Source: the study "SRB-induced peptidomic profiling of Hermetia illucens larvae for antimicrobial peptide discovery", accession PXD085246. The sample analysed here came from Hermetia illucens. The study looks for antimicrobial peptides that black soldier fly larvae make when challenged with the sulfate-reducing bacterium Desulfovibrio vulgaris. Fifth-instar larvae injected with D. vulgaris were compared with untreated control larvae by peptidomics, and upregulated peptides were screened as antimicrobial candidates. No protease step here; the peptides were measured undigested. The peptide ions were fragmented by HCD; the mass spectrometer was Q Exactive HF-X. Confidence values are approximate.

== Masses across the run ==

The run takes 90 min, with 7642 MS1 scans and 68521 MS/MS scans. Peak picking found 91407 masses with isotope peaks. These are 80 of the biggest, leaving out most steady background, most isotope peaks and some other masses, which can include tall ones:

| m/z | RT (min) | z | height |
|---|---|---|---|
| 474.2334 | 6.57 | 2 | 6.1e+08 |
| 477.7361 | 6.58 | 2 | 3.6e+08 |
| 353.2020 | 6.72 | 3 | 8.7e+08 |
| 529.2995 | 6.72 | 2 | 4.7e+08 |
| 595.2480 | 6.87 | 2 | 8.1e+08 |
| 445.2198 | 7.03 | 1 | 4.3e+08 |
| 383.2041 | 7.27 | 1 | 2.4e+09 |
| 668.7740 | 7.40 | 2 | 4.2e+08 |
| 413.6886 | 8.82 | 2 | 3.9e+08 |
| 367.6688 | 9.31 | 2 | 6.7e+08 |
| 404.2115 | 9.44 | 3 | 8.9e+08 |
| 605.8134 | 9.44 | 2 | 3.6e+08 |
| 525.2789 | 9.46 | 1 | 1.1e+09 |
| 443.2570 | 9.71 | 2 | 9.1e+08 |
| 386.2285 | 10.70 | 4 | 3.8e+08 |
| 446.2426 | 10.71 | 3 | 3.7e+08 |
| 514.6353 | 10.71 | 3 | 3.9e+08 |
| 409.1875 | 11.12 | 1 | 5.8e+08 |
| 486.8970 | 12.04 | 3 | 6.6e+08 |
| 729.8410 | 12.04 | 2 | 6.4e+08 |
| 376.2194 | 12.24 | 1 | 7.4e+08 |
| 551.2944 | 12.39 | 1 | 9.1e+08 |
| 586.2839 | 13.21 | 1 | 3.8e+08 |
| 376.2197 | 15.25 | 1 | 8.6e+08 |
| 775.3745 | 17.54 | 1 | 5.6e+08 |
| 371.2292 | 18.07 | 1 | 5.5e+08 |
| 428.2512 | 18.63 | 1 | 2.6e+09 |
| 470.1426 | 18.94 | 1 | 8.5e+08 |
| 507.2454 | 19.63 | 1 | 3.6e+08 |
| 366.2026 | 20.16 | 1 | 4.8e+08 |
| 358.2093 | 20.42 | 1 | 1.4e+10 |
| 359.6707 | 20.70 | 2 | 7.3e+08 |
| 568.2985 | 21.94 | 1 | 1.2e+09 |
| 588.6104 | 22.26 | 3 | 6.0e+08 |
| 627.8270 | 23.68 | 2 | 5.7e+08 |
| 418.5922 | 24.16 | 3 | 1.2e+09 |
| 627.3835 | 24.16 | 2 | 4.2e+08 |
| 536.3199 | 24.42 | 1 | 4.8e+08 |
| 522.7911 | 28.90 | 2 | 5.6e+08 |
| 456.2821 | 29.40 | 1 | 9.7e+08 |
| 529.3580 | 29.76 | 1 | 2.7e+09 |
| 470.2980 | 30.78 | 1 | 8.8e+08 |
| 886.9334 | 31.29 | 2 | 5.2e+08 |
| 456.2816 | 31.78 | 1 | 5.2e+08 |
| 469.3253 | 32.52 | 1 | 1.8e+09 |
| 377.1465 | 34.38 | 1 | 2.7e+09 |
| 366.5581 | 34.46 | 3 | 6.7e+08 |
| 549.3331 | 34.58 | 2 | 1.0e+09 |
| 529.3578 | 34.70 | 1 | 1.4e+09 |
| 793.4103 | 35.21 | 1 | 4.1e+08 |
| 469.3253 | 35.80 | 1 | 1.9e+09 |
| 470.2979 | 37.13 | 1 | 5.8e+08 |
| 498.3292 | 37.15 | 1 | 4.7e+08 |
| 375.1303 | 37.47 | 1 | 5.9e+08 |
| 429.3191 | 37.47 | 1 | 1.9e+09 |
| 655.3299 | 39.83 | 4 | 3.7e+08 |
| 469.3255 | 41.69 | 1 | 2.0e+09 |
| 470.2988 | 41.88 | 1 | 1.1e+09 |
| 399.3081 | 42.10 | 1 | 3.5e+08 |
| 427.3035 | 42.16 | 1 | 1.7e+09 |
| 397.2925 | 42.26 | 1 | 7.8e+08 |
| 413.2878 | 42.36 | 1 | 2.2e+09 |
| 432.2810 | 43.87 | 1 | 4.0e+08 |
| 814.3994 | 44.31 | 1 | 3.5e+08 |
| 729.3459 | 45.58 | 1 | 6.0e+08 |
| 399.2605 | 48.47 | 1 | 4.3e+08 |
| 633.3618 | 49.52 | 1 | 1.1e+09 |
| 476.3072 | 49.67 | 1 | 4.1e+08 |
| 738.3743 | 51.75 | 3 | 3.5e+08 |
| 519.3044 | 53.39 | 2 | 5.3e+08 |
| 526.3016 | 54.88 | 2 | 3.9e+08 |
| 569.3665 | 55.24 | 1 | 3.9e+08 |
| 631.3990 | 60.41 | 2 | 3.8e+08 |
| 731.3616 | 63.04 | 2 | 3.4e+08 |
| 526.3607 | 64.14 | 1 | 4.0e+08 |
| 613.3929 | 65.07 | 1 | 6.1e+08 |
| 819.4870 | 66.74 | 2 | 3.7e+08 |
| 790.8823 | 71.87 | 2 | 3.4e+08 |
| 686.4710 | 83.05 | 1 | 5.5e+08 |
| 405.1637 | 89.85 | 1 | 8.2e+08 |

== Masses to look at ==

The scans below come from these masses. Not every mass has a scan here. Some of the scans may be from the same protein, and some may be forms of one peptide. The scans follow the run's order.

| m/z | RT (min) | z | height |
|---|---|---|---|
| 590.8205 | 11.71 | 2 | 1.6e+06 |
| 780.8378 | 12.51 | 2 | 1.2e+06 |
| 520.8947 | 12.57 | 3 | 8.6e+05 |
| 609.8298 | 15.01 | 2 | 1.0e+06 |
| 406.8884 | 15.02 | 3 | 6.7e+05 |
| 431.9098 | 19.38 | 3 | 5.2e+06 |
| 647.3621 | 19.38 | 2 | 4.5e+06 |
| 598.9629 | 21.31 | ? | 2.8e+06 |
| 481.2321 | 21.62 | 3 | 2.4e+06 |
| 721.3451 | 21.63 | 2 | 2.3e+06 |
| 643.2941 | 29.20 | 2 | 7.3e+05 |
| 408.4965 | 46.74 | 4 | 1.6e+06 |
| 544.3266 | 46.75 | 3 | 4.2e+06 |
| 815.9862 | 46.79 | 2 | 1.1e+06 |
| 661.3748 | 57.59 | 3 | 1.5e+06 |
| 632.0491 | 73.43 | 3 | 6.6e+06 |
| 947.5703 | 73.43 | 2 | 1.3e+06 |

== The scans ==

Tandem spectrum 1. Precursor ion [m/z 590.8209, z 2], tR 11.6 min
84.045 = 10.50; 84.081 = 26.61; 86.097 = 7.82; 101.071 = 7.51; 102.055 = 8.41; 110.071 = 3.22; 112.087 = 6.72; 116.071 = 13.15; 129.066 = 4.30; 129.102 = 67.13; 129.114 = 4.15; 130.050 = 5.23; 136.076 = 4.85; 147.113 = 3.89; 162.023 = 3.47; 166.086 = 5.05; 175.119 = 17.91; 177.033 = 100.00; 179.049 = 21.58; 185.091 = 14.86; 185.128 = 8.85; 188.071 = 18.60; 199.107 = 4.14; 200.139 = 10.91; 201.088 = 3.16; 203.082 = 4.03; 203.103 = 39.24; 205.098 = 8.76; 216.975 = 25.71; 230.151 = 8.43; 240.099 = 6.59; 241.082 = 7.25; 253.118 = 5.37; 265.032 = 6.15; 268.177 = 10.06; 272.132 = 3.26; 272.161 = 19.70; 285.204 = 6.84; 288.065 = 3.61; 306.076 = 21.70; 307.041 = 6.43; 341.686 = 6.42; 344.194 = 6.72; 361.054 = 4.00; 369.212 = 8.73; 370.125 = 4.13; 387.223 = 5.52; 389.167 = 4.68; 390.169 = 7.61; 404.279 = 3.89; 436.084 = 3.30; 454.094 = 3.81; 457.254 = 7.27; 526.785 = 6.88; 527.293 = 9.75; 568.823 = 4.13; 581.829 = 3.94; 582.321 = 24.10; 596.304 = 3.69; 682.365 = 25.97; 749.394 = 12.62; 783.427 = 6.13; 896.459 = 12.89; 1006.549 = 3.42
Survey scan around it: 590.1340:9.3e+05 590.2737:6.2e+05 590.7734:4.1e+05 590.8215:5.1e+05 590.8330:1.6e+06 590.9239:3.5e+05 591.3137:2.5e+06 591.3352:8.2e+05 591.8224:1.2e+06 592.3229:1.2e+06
Likeliest peptide: TKNLQGSAKSF
Est. probability: 0.45
Alternative assignments: none close
Assigned peaks: 84.045 (imm. Q-NH3); 84.081 (imm. K-NH3); 86.097 (imm. L/I); 101.071 (imm. Q); 166.086 (y1); 230.151 (b2); 253.118 (y2); 344.194 (b3); 596.304 (y6)

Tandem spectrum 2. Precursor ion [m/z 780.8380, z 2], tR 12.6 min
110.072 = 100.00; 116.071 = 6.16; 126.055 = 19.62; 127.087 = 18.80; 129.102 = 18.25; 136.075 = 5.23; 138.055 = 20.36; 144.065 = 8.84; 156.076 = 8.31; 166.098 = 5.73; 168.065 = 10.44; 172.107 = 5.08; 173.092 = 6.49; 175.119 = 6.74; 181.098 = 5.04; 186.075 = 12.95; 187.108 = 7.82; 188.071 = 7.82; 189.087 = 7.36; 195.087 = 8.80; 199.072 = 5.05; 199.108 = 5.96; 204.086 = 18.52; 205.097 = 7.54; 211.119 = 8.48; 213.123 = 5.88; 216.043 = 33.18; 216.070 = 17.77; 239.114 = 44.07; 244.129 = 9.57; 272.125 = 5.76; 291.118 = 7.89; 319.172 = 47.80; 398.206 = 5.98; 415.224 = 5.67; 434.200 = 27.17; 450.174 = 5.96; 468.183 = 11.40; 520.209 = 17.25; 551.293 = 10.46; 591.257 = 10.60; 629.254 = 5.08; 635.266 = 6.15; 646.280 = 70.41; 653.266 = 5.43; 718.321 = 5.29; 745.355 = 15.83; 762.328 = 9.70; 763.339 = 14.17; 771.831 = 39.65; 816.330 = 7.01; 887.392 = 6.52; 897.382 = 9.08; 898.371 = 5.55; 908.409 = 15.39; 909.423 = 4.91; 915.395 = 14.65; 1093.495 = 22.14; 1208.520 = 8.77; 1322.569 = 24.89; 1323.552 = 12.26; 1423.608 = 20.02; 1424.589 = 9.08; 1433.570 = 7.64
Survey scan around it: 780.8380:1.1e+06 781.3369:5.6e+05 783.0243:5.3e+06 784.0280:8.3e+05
Likeliest peptide: HTNDGQYVPDDSGR
Est. probability: 0.99
Alternative assignments: none close
Assigned peaks: 110.072 (imm. H); 136.075 (imm. Y); 175.119 (y1); 211.119 (a2); 239.114 (b2); 319.172 (y3); 434.200 (y4); 450.174 (b4-H2O); 468.183 (b4); 629.254 (y6-NH3); 646.280 (y6); 653.266 (b6); 745.355 (y7); 771.831 (precursor-H2O++); 816.330 (b7); 897.382 (b8-H2O); 898.371 (b8-NH3); 908.409 (y8); 915.395 (b8); 1093.495 (y10); 1208.520 (y11); 1322.569 (y12); 1423.608 (y13)

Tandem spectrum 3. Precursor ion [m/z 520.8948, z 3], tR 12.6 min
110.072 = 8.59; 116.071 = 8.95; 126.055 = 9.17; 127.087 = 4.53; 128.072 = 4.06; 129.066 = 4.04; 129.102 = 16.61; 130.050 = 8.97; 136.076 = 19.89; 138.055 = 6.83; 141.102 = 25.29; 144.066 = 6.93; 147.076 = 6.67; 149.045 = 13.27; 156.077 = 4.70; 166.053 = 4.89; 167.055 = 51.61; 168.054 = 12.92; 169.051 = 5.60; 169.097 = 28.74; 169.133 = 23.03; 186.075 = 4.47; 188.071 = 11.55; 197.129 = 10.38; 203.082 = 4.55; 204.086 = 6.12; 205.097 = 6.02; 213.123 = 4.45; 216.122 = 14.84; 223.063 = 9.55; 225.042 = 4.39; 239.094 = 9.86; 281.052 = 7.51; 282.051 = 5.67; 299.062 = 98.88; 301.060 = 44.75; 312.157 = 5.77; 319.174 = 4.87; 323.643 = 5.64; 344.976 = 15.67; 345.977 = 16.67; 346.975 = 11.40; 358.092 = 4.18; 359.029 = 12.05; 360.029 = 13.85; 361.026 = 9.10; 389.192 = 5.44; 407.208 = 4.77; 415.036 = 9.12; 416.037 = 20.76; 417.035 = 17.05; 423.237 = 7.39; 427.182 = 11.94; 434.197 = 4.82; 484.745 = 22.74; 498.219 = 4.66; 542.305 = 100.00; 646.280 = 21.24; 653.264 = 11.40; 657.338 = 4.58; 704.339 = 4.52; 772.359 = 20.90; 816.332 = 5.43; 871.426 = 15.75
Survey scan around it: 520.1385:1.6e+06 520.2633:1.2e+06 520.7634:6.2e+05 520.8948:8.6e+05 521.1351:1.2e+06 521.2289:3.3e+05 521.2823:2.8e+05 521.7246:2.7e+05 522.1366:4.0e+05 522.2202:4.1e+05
Same neutral mass as scan 2, in a different charge state and at about the same time. Recurring here: scan 2's b6, b7, y3, y4 and y6.
Likeliest peptide: HTNDGQYVPDDSGR
Est. probability: 0.90
Alternative assignments: none close
Assigned peaks: 110.072 (imm. H); 136.076 (imm. Y); 319.174 (y3); 323.643 (y6++); 434.197 (y4); 498.219 (b9-NH3++); 646.280 (y6); 653.264 (b6); 816.332 (b7)

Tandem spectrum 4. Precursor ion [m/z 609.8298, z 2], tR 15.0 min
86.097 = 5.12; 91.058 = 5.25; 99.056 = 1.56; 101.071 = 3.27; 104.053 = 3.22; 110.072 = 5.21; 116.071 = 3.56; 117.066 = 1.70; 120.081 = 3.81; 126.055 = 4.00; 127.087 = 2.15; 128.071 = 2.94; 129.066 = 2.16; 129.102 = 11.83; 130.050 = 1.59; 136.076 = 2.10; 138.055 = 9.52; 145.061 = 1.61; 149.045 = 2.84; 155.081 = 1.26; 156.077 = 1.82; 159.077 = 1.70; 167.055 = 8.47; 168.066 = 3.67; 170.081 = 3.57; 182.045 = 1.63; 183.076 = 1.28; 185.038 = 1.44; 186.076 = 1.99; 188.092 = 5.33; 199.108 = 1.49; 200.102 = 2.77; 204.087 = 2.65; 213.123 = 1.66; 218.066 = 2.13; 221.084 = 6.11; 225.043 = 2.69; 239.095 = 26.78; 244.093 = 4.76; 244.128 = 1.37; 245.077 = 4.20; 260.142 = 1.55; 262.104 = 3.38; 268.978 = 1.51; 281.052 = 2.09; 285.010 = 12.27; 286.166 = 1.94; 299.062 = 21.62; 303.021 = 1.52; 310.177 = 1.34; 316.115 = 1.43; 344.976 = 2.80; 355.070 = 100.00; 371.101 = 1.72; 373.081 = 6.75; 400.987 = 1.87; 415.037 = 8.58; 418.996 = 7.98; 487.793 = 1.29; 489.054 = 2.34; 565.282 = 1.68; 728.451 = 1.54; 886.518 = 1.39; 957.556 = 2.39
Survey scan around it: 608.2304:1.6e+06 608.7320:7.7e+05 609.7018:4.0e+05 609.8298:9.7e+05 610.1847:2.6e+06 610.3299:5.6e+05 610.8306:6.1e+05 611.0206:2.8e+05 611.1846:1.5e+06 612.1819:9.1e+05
Likeliest peptide: MKKAGVLSAAQD
Est. probability: 0.90
Alternative assignments: none close
Assigned peaks: 86.097 (imm. L/I); 101.071 (imm. Q); 104.053 (imm. M); 244.093 (y2-H2O); 245.077 (y2-NH3); 260.142 (b2); 262.104 (y2); 316.115 (y3-NH3); 728.451 (b7); 886.518 (b9); 957.556 (b10)

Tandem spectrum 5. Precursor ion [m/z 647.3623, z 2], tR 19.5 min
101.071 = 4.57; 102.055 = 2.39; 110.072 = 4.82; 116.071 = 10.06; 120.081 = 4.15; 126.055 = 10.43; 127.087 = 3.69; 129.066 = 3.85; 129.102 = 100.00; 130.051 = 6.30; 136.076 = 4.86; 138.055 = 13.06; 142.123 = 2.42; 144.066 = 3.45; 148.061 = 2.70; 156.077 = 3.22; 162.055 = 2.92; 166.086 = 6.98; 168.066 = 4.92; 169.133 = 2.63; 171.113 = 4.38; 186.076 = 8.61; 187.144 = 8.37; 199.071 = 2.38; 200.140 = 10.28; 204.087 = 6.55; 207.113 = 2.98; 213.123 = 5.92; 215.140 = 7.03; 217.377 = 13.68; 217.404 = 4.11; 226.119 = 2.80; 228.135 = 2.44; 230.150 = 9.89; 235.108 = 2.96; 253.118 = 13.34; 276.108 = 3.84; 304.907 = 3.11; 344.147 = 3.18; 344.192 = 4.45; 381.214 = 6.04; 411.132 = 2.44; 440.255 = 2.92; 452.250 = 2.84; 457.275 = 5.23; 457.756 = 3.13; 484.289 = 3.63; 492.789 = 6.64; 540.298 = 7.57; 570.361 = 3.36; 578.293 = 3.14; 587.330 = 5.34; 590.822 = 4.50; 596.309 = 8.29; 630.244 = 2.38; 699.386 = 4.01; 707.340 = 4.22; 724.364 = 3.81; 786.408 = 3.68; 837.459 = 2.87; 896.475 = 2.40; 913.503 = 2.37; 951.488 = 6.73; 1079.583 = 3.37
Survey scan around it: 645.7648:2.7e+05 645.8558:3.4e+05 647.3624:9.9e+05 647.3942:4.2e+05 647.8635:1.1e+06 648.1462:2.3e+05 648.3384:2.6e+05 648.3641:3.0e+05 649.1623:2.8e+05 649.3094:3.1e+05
Likeliest peptide: LTKNLQGSAKSF
Est. probability: 0.99
Alternative assignments: none close
Assigned peaks: 101.071 (imm. Q); 120.081 (imm. F); 166.086 (y1); 187.144 (a2); 215.140 (b2); 235.108 (y2-H2O); 253.118 (y2); 344.192 (internal-TKN); 381.214 (y3); 440.255 (b4-NH3); 452.250 (y4); 457.275 (b4); 484.289 (internal-KNLQ); 540.298 (y10++); 570.361 (b5); 578.293 (y6-H2O); 590.822 (y11++); 596.309 (y6); 707.340 (y7-NH3); 724.364 (y7); 837.459 (y8); 896.475 (b9-NH3); 913.503 (b9); 951.488 (y9); 1079.583 (y10)

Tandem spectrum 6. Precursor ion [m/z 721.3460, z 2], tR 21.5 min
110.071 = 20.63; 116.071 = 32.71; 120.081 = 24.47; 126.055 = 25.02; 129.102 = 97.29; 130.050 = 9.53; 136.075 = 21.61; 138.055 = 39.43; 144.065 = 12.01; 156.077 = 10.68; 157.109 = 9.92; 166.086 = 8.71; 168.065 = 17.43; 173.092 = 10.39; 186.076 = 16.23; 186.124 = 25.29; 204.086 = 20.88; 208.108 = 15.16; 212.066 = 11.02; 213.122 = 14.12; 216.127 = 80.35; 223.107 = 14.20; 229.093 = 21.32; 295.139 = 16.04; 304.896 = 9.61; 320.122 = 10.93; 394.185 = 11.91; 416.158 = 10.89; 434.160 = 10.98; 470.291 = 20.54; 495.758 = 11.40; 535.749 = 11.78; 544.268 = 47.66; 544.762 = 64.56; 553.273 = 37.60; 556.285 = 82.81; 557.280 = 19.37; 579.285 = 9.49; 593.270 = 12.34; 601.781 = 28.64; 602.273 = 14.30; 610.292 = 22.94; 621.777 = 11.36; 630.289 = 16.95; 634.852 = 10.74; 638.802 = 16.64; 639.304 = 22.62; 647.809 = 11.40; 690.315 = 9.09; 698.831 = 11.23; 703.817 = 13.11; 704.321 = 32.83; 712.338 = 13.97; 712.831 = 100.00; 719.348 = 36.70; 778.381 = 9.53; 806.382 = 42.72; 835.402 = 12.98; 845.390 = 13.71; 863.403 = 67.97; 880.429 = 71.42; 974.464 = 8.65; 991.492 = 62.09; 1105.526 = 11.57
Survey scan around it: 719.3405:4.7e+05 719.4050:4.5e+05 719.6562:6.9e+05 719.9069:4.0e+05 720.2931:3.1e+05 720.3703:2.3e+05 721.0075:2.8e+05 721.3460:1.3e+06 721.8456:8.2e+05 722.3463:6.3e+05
Likeliest peptide: RGIGGDYSGKNNGF
Est. probability: 0.99
Alternative assignments: none close
Assigned peaks: 120.081 (imm. F); 136.075 (imm. Y); 166.086 (y1); 186.124 (internal-GK); 223.107 (y2); 229.093 (internal-NN); 320.122 (y3-NH3); 434.160 (y4-NH3); 544.268 (b11-H2O++); 544.762 (b11-NH3++); 553.273 (b11++); 556.285 (b6); 579.285 (y5); 601.781 (b12-NH3++); 610.292 (b12++); 630.289 (b13-NH3++); 638.802 (b13++); 639.304 (b13++ isotope); 712.338 (precursor-H2O++); 712.831 (precursor-NH3++); 719.348 (b7); 778.381 (a8); 806.382 (b8); 835.402 (a9); 845.390 (b9-H2O); 863.403 (b9); 974.464 (b10-NH3); 991.492 (b10); 1105.526 (b11)

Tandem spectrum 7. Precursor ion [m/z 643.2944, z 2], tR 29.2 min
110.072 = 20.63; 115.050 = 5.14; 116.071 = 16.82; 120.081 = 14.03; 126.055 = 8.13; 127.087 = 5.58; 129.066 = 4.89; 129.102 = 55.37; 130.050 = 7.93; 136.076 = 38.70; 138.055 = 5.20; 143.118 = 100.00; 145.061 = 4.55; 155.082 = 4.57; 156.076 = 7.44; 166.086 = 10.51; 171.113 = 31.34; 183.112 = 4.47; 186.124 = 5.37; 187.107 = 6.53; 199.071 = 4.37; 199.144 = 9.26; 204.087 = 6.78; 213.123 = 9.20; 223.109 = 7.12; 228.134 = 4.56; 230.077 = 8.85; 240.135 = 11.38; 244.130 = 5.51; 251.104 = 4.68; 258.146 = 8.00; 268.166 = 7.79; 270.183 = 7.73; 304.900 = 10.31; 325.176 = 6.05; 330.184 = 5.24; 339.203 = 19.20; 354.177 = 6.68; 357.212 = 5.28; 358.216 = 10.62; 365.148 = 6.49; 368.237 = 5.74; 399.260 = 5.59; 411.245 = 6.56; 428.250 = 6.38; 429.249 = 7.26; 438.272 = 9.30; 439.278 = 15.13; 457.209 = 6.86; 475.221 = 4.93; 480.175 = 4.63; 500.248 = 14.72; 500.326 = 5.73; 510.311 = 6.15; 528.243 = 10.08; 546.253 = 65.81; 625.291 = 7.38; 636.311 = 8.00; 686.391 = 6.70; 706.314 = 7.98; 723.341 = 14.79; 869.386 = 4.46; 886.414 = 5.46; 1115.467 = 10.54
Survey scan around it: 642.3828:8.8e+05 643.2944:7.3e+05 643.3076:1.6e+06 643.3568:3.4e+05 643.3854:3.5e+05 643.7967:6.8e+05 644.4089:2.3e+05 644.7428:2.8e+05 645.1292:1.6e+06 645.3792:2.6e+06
Against scan 6, the neutral mass is about 156.10 Da lighter. Recurring here: scan 6's y1 and y2. Shifted by that mass, divided by the ion's charge: that scan's b11++ to 475.221 (b10++ here).
Likeliest peptide: GIGGDYSGKNNGF
Est. probability: 0.99
Alternative assignments: none close
Assigned peaks: 120.081 (imm. F); 136.076 (imm. Y); 143.118 (a2); 166.086 (y1); 171.113 (b2); 223.109 (y2); 228.134 (b3); 230.077 (internal-GGD); 475.221 (b10++); 636.311 (y6); 706.314 (y7-NH3); 723.341 (y7); 869.386 (y8-NH3); 886.414 (y8); 1115.467 (y11)

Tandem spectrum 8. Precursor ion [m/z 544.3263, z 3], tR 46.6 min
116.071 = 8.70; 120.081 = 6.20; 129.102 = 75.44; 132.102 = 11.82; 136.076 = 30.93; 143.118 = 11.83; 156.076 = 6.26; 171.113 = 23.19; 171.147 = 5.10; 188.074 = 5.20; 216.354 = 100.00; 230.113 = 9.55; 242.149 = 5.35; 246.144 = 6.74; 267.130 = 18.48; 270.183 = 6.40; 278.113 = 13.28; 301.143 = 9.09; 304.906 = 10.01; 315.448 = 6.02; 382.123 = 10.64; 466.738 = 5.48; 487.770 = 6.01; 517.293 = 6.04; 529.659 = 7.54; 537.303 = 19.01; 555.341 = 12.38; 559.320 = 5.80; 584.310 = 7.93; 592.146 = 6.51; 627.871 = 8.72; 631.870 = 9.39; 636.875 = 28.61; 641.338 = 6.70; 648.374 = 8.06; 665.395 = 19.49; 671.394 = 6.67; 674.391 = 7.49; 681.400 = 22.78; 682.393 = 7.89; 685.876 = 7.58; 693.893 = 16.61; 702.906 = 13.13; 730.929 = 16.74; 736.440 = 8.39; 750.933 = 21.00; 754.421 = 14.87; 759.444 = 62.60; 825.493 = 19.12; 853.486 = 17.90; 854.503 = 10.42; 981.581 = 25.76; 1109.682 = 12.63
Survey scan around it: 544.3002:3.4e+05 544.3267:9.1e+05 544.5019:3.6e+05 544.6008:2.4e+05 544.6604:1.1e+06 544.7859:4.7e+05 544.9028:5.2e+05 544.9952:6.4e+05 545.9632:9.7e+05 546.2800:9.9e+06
Likeliest peptide: LGVVNRDVLKKYNL
Est. probability: 0.99
Alternative assignments: none close
Assigned peaks: 132.102 (y1); 136.076 (imm. Y); 143.118 (a2); 171.113 (b2); 246.144 (y2); 270.183 (b3); 537.303 (y4); 631.870 (y10++); 648.374 (y5-NH3); 665.395 (y5); 681.400 (y11++); 730.929 (y12++); 750.933 (y13-NH3++); 754.421 (b7); 759.444 (y13++); 825.493 (a8); 853.486 (b8)

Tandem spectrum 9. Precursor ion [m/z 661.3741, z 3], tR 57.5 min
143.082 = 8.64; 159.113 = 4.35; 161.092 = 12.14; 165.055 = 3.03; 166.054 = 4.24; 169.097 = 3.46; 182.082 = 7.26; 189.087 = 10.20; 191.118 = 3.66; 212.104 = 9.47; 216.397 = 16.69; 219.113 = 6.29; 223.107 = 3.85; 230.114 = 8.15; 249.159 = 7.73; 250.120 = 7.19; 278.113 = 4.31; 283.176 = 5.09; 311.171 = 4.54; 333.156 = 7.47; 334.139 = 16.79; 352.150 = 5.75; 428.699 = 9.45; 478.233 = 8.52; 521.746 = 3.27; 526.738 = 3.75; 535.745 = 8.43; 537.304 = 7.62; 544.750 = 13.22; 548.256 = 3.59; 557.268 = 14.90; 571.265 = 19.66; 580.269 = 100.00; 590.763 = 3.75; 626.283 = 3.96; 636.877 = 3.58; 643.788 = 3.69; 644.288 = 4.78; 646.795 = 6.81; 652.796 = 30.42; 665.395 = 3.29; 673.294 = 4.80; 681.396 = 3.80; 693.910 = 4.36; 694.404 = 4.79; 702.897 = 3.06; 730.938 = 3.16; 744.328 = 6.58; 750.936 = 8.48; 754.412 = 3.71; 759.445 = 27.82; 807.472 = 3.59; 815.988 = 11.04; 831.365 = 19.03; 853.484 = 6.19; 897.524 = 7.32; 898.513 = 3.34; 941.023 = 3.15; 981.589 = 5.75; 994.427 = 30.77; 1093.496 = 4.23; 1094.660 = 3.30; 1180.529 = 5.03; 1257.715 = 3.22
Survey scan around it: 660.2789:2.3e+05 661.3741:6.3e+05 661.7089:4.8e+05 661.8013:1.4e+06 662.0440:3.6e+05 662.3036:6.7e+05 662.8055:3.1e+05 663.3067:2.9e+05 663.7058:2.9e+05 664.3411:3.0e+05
Relative to scan 8, the neutral mass is about 351.14 Da heavier. The peaks in common include scan 8's y4, y5, y11++, y12++ and y13++.
Likeliest peptide: TSYLGVVNRDVLKKYNL
Est. probability: 0.99
Alternative assignments: none close
Assigned peaks: 161.092 (a2); 189.087 (b2); 334.139 (b3-H2O); 352.150 (b3); 537.304 (y4); 665.395 (y5); 681.396 (y11++); 730.938 (y12++); 750.936 (y13-NH3++); 759.445 (y13++); 807.472 (y14-NH3++); 815.988 (y14++); 897.524 (y15++); 941.023 (y16++)

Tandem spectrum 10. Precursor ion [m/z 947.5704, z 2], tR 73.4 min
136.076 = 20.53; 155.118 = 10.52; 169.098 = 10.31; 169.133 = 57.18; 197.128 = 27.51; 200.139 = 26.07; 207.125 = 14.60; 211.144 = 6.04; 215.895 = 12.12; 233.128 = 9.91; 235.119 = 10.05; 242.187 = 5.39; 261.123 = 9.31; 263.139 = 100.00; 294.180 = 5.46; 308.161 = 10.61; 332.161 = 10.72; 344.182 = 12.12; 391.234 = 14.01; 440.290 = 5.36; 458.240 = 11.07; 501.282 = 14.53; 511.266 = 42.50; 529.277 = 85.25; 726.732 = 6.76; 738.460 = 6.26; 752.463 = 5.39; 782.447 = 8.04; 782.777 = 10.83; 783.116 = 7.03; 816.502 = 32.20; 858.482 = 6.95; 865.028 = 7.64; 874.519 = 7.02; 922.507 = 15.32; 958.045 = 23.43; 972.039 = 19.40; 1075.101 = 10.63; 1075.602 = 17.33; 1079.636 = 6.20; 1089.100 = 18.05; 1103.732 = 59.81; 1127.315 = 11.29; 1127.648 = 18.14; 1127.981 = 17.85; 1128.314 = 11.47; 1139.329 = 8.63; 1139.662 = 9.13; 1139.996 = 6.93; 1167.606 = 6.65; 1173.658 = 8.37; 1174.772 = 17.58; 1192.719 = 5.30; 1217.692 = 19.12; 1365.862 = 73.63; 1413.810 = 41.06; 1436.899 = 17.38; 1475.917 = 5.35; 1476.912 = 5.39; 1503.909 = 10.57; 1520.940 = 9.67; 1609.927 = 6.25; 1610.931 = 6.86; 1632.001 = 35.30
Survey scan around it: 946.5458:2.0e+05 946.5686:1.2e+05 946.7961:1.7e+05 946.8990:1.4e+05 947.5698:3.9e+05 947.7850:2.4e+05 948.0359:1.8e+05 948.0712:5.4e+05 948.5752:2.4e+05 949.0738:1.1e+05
Likeliest peptide: [Gln->pyro-Glu]-QFAKAPALLRLPTLKPF
Est. probability: 0.90
Alternative assignments: none close
Assigned peaks: 263.139 (y2); 391.234 (y3); 458.240 (b4); 501.282 (a5); 511.266 (b5-H2O); 529.277 (b5); 752.463 (b14++); 816.502 (b15++); 865.028 (b16++); 1079.636 (b10); 1192.719 (b11); 1365.862 (y12); 1436.899 (y13); 1475.917 (a14); 1476.912 (a14 isotope); 1503.909 (b14); 1632.001 (b15)

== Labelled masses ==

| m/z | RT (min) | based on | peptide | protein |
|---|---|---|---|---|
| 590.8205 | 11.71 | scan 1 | TKNLQGSAKSF (only a guess) | Peptidase S1 domain-containing protein (A0A7R8YX87), if the peptide is right |
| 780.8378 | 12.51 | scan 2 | HTNDGQYVPDDSGR | Larval cuticle protein LCP-30 (A0A7R8YL41) |
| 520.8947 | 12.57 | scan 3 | HTNDGQYVPDDSGR | Larval cuticle protein LCP-30 (A0A7R8YL41) |
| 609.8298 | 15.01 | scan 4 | MKKAGVLSAAQD | Mitochondrial cytochrome c oxidase subunit VIc/VIIs domain-containing protein (A0A7R8YUX5) |
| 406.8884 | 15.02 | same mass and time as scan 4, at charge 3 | MKKAGVLSAAQD | Mitochondrial cytochrome c oxidase subunit VIc/VIIs domain-containing protein (A0A7R8YUX5) |
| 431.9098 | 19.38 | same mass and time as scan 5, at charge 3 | LTKNLQGSAKSF | Peptidase S1 domain-containing protein (A0A7R8YX87) |
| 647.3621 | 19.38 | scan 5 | LTKNLQGSAKSF | Peptidase S1 domain-containing protein (A0A7R8YX87) |
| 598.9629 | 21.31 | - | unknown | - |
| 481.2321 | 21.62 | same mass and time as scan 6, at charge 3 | RGIGGDYSGKNNGF | Peptidase S1 domain-containing protein (A0A7R8YX87) |
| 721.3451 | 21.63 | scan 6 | RGIGGDYSGKNNGF | Peptidase S1 domain-containing protein (A0A7R8YX87) |
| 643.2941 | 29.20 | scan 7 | GIGGDYSGKNNGF | Peptidase S1 domain-containing protein (A0A7R8YX87) |
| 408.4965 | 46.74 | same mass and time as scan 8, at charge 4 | LGVVNRDVLKKYNL | D-3-phosphoglycerate dehydrogenase (A0A7R8UG15) |
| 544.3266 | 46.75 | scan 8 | LGVVNRDVLKKYNL | D-3-phosphoglycerate dehydrogenase (A0A7R8UG15) |
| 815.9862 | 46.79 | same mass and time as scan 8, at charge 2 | LGVVNRDVLKKYNL | D-3-phosphoglycerate dehydrogenase (A0A7R8UG15) |
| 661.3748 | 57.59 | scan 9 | TSYLGVVNRDVLKKYNL | D-3-phosphoglycerate dehydrogenase (A0A7R8UG15) |
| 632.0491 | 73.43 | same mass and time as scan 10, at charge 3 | [Gln->pyro-Glu]-QFAKAPALLRLPTLKPF | Larval cuticle protein LCP-30 (A0A7R8YL41) |
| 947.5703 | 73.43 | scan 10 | [Gln->pyro-Glu]-QFAKAPALLRLPTLKPF | Larval cuticle protein LCP-30 (A0A7R8YL41) |

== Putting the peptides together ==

- Scans 2, 3 and 10: 2 peptides of Larval cuticle protein LCP-30 (HERILL_LOCUS123, A0A7R8YL41). These scans cover residues 17-33 and 64-77 of its 240 residues.
- Scans 5, 6 and 7: 3 peptides of Peptidase S1 domain-containing protein (HERILL_LOCUS11339, A0A7R8YX87). These scans cover residues 85-96 and 136-149 of its 269 residues. Scan 1 may belong here too.
- Scans 8 and 9: 2 peptides of D-3-phosphoglycerate dehydrogenase (HERILL_LOCUS3331, A0A7R8UG15). These scans cover residues 317-333 of its 333 residues.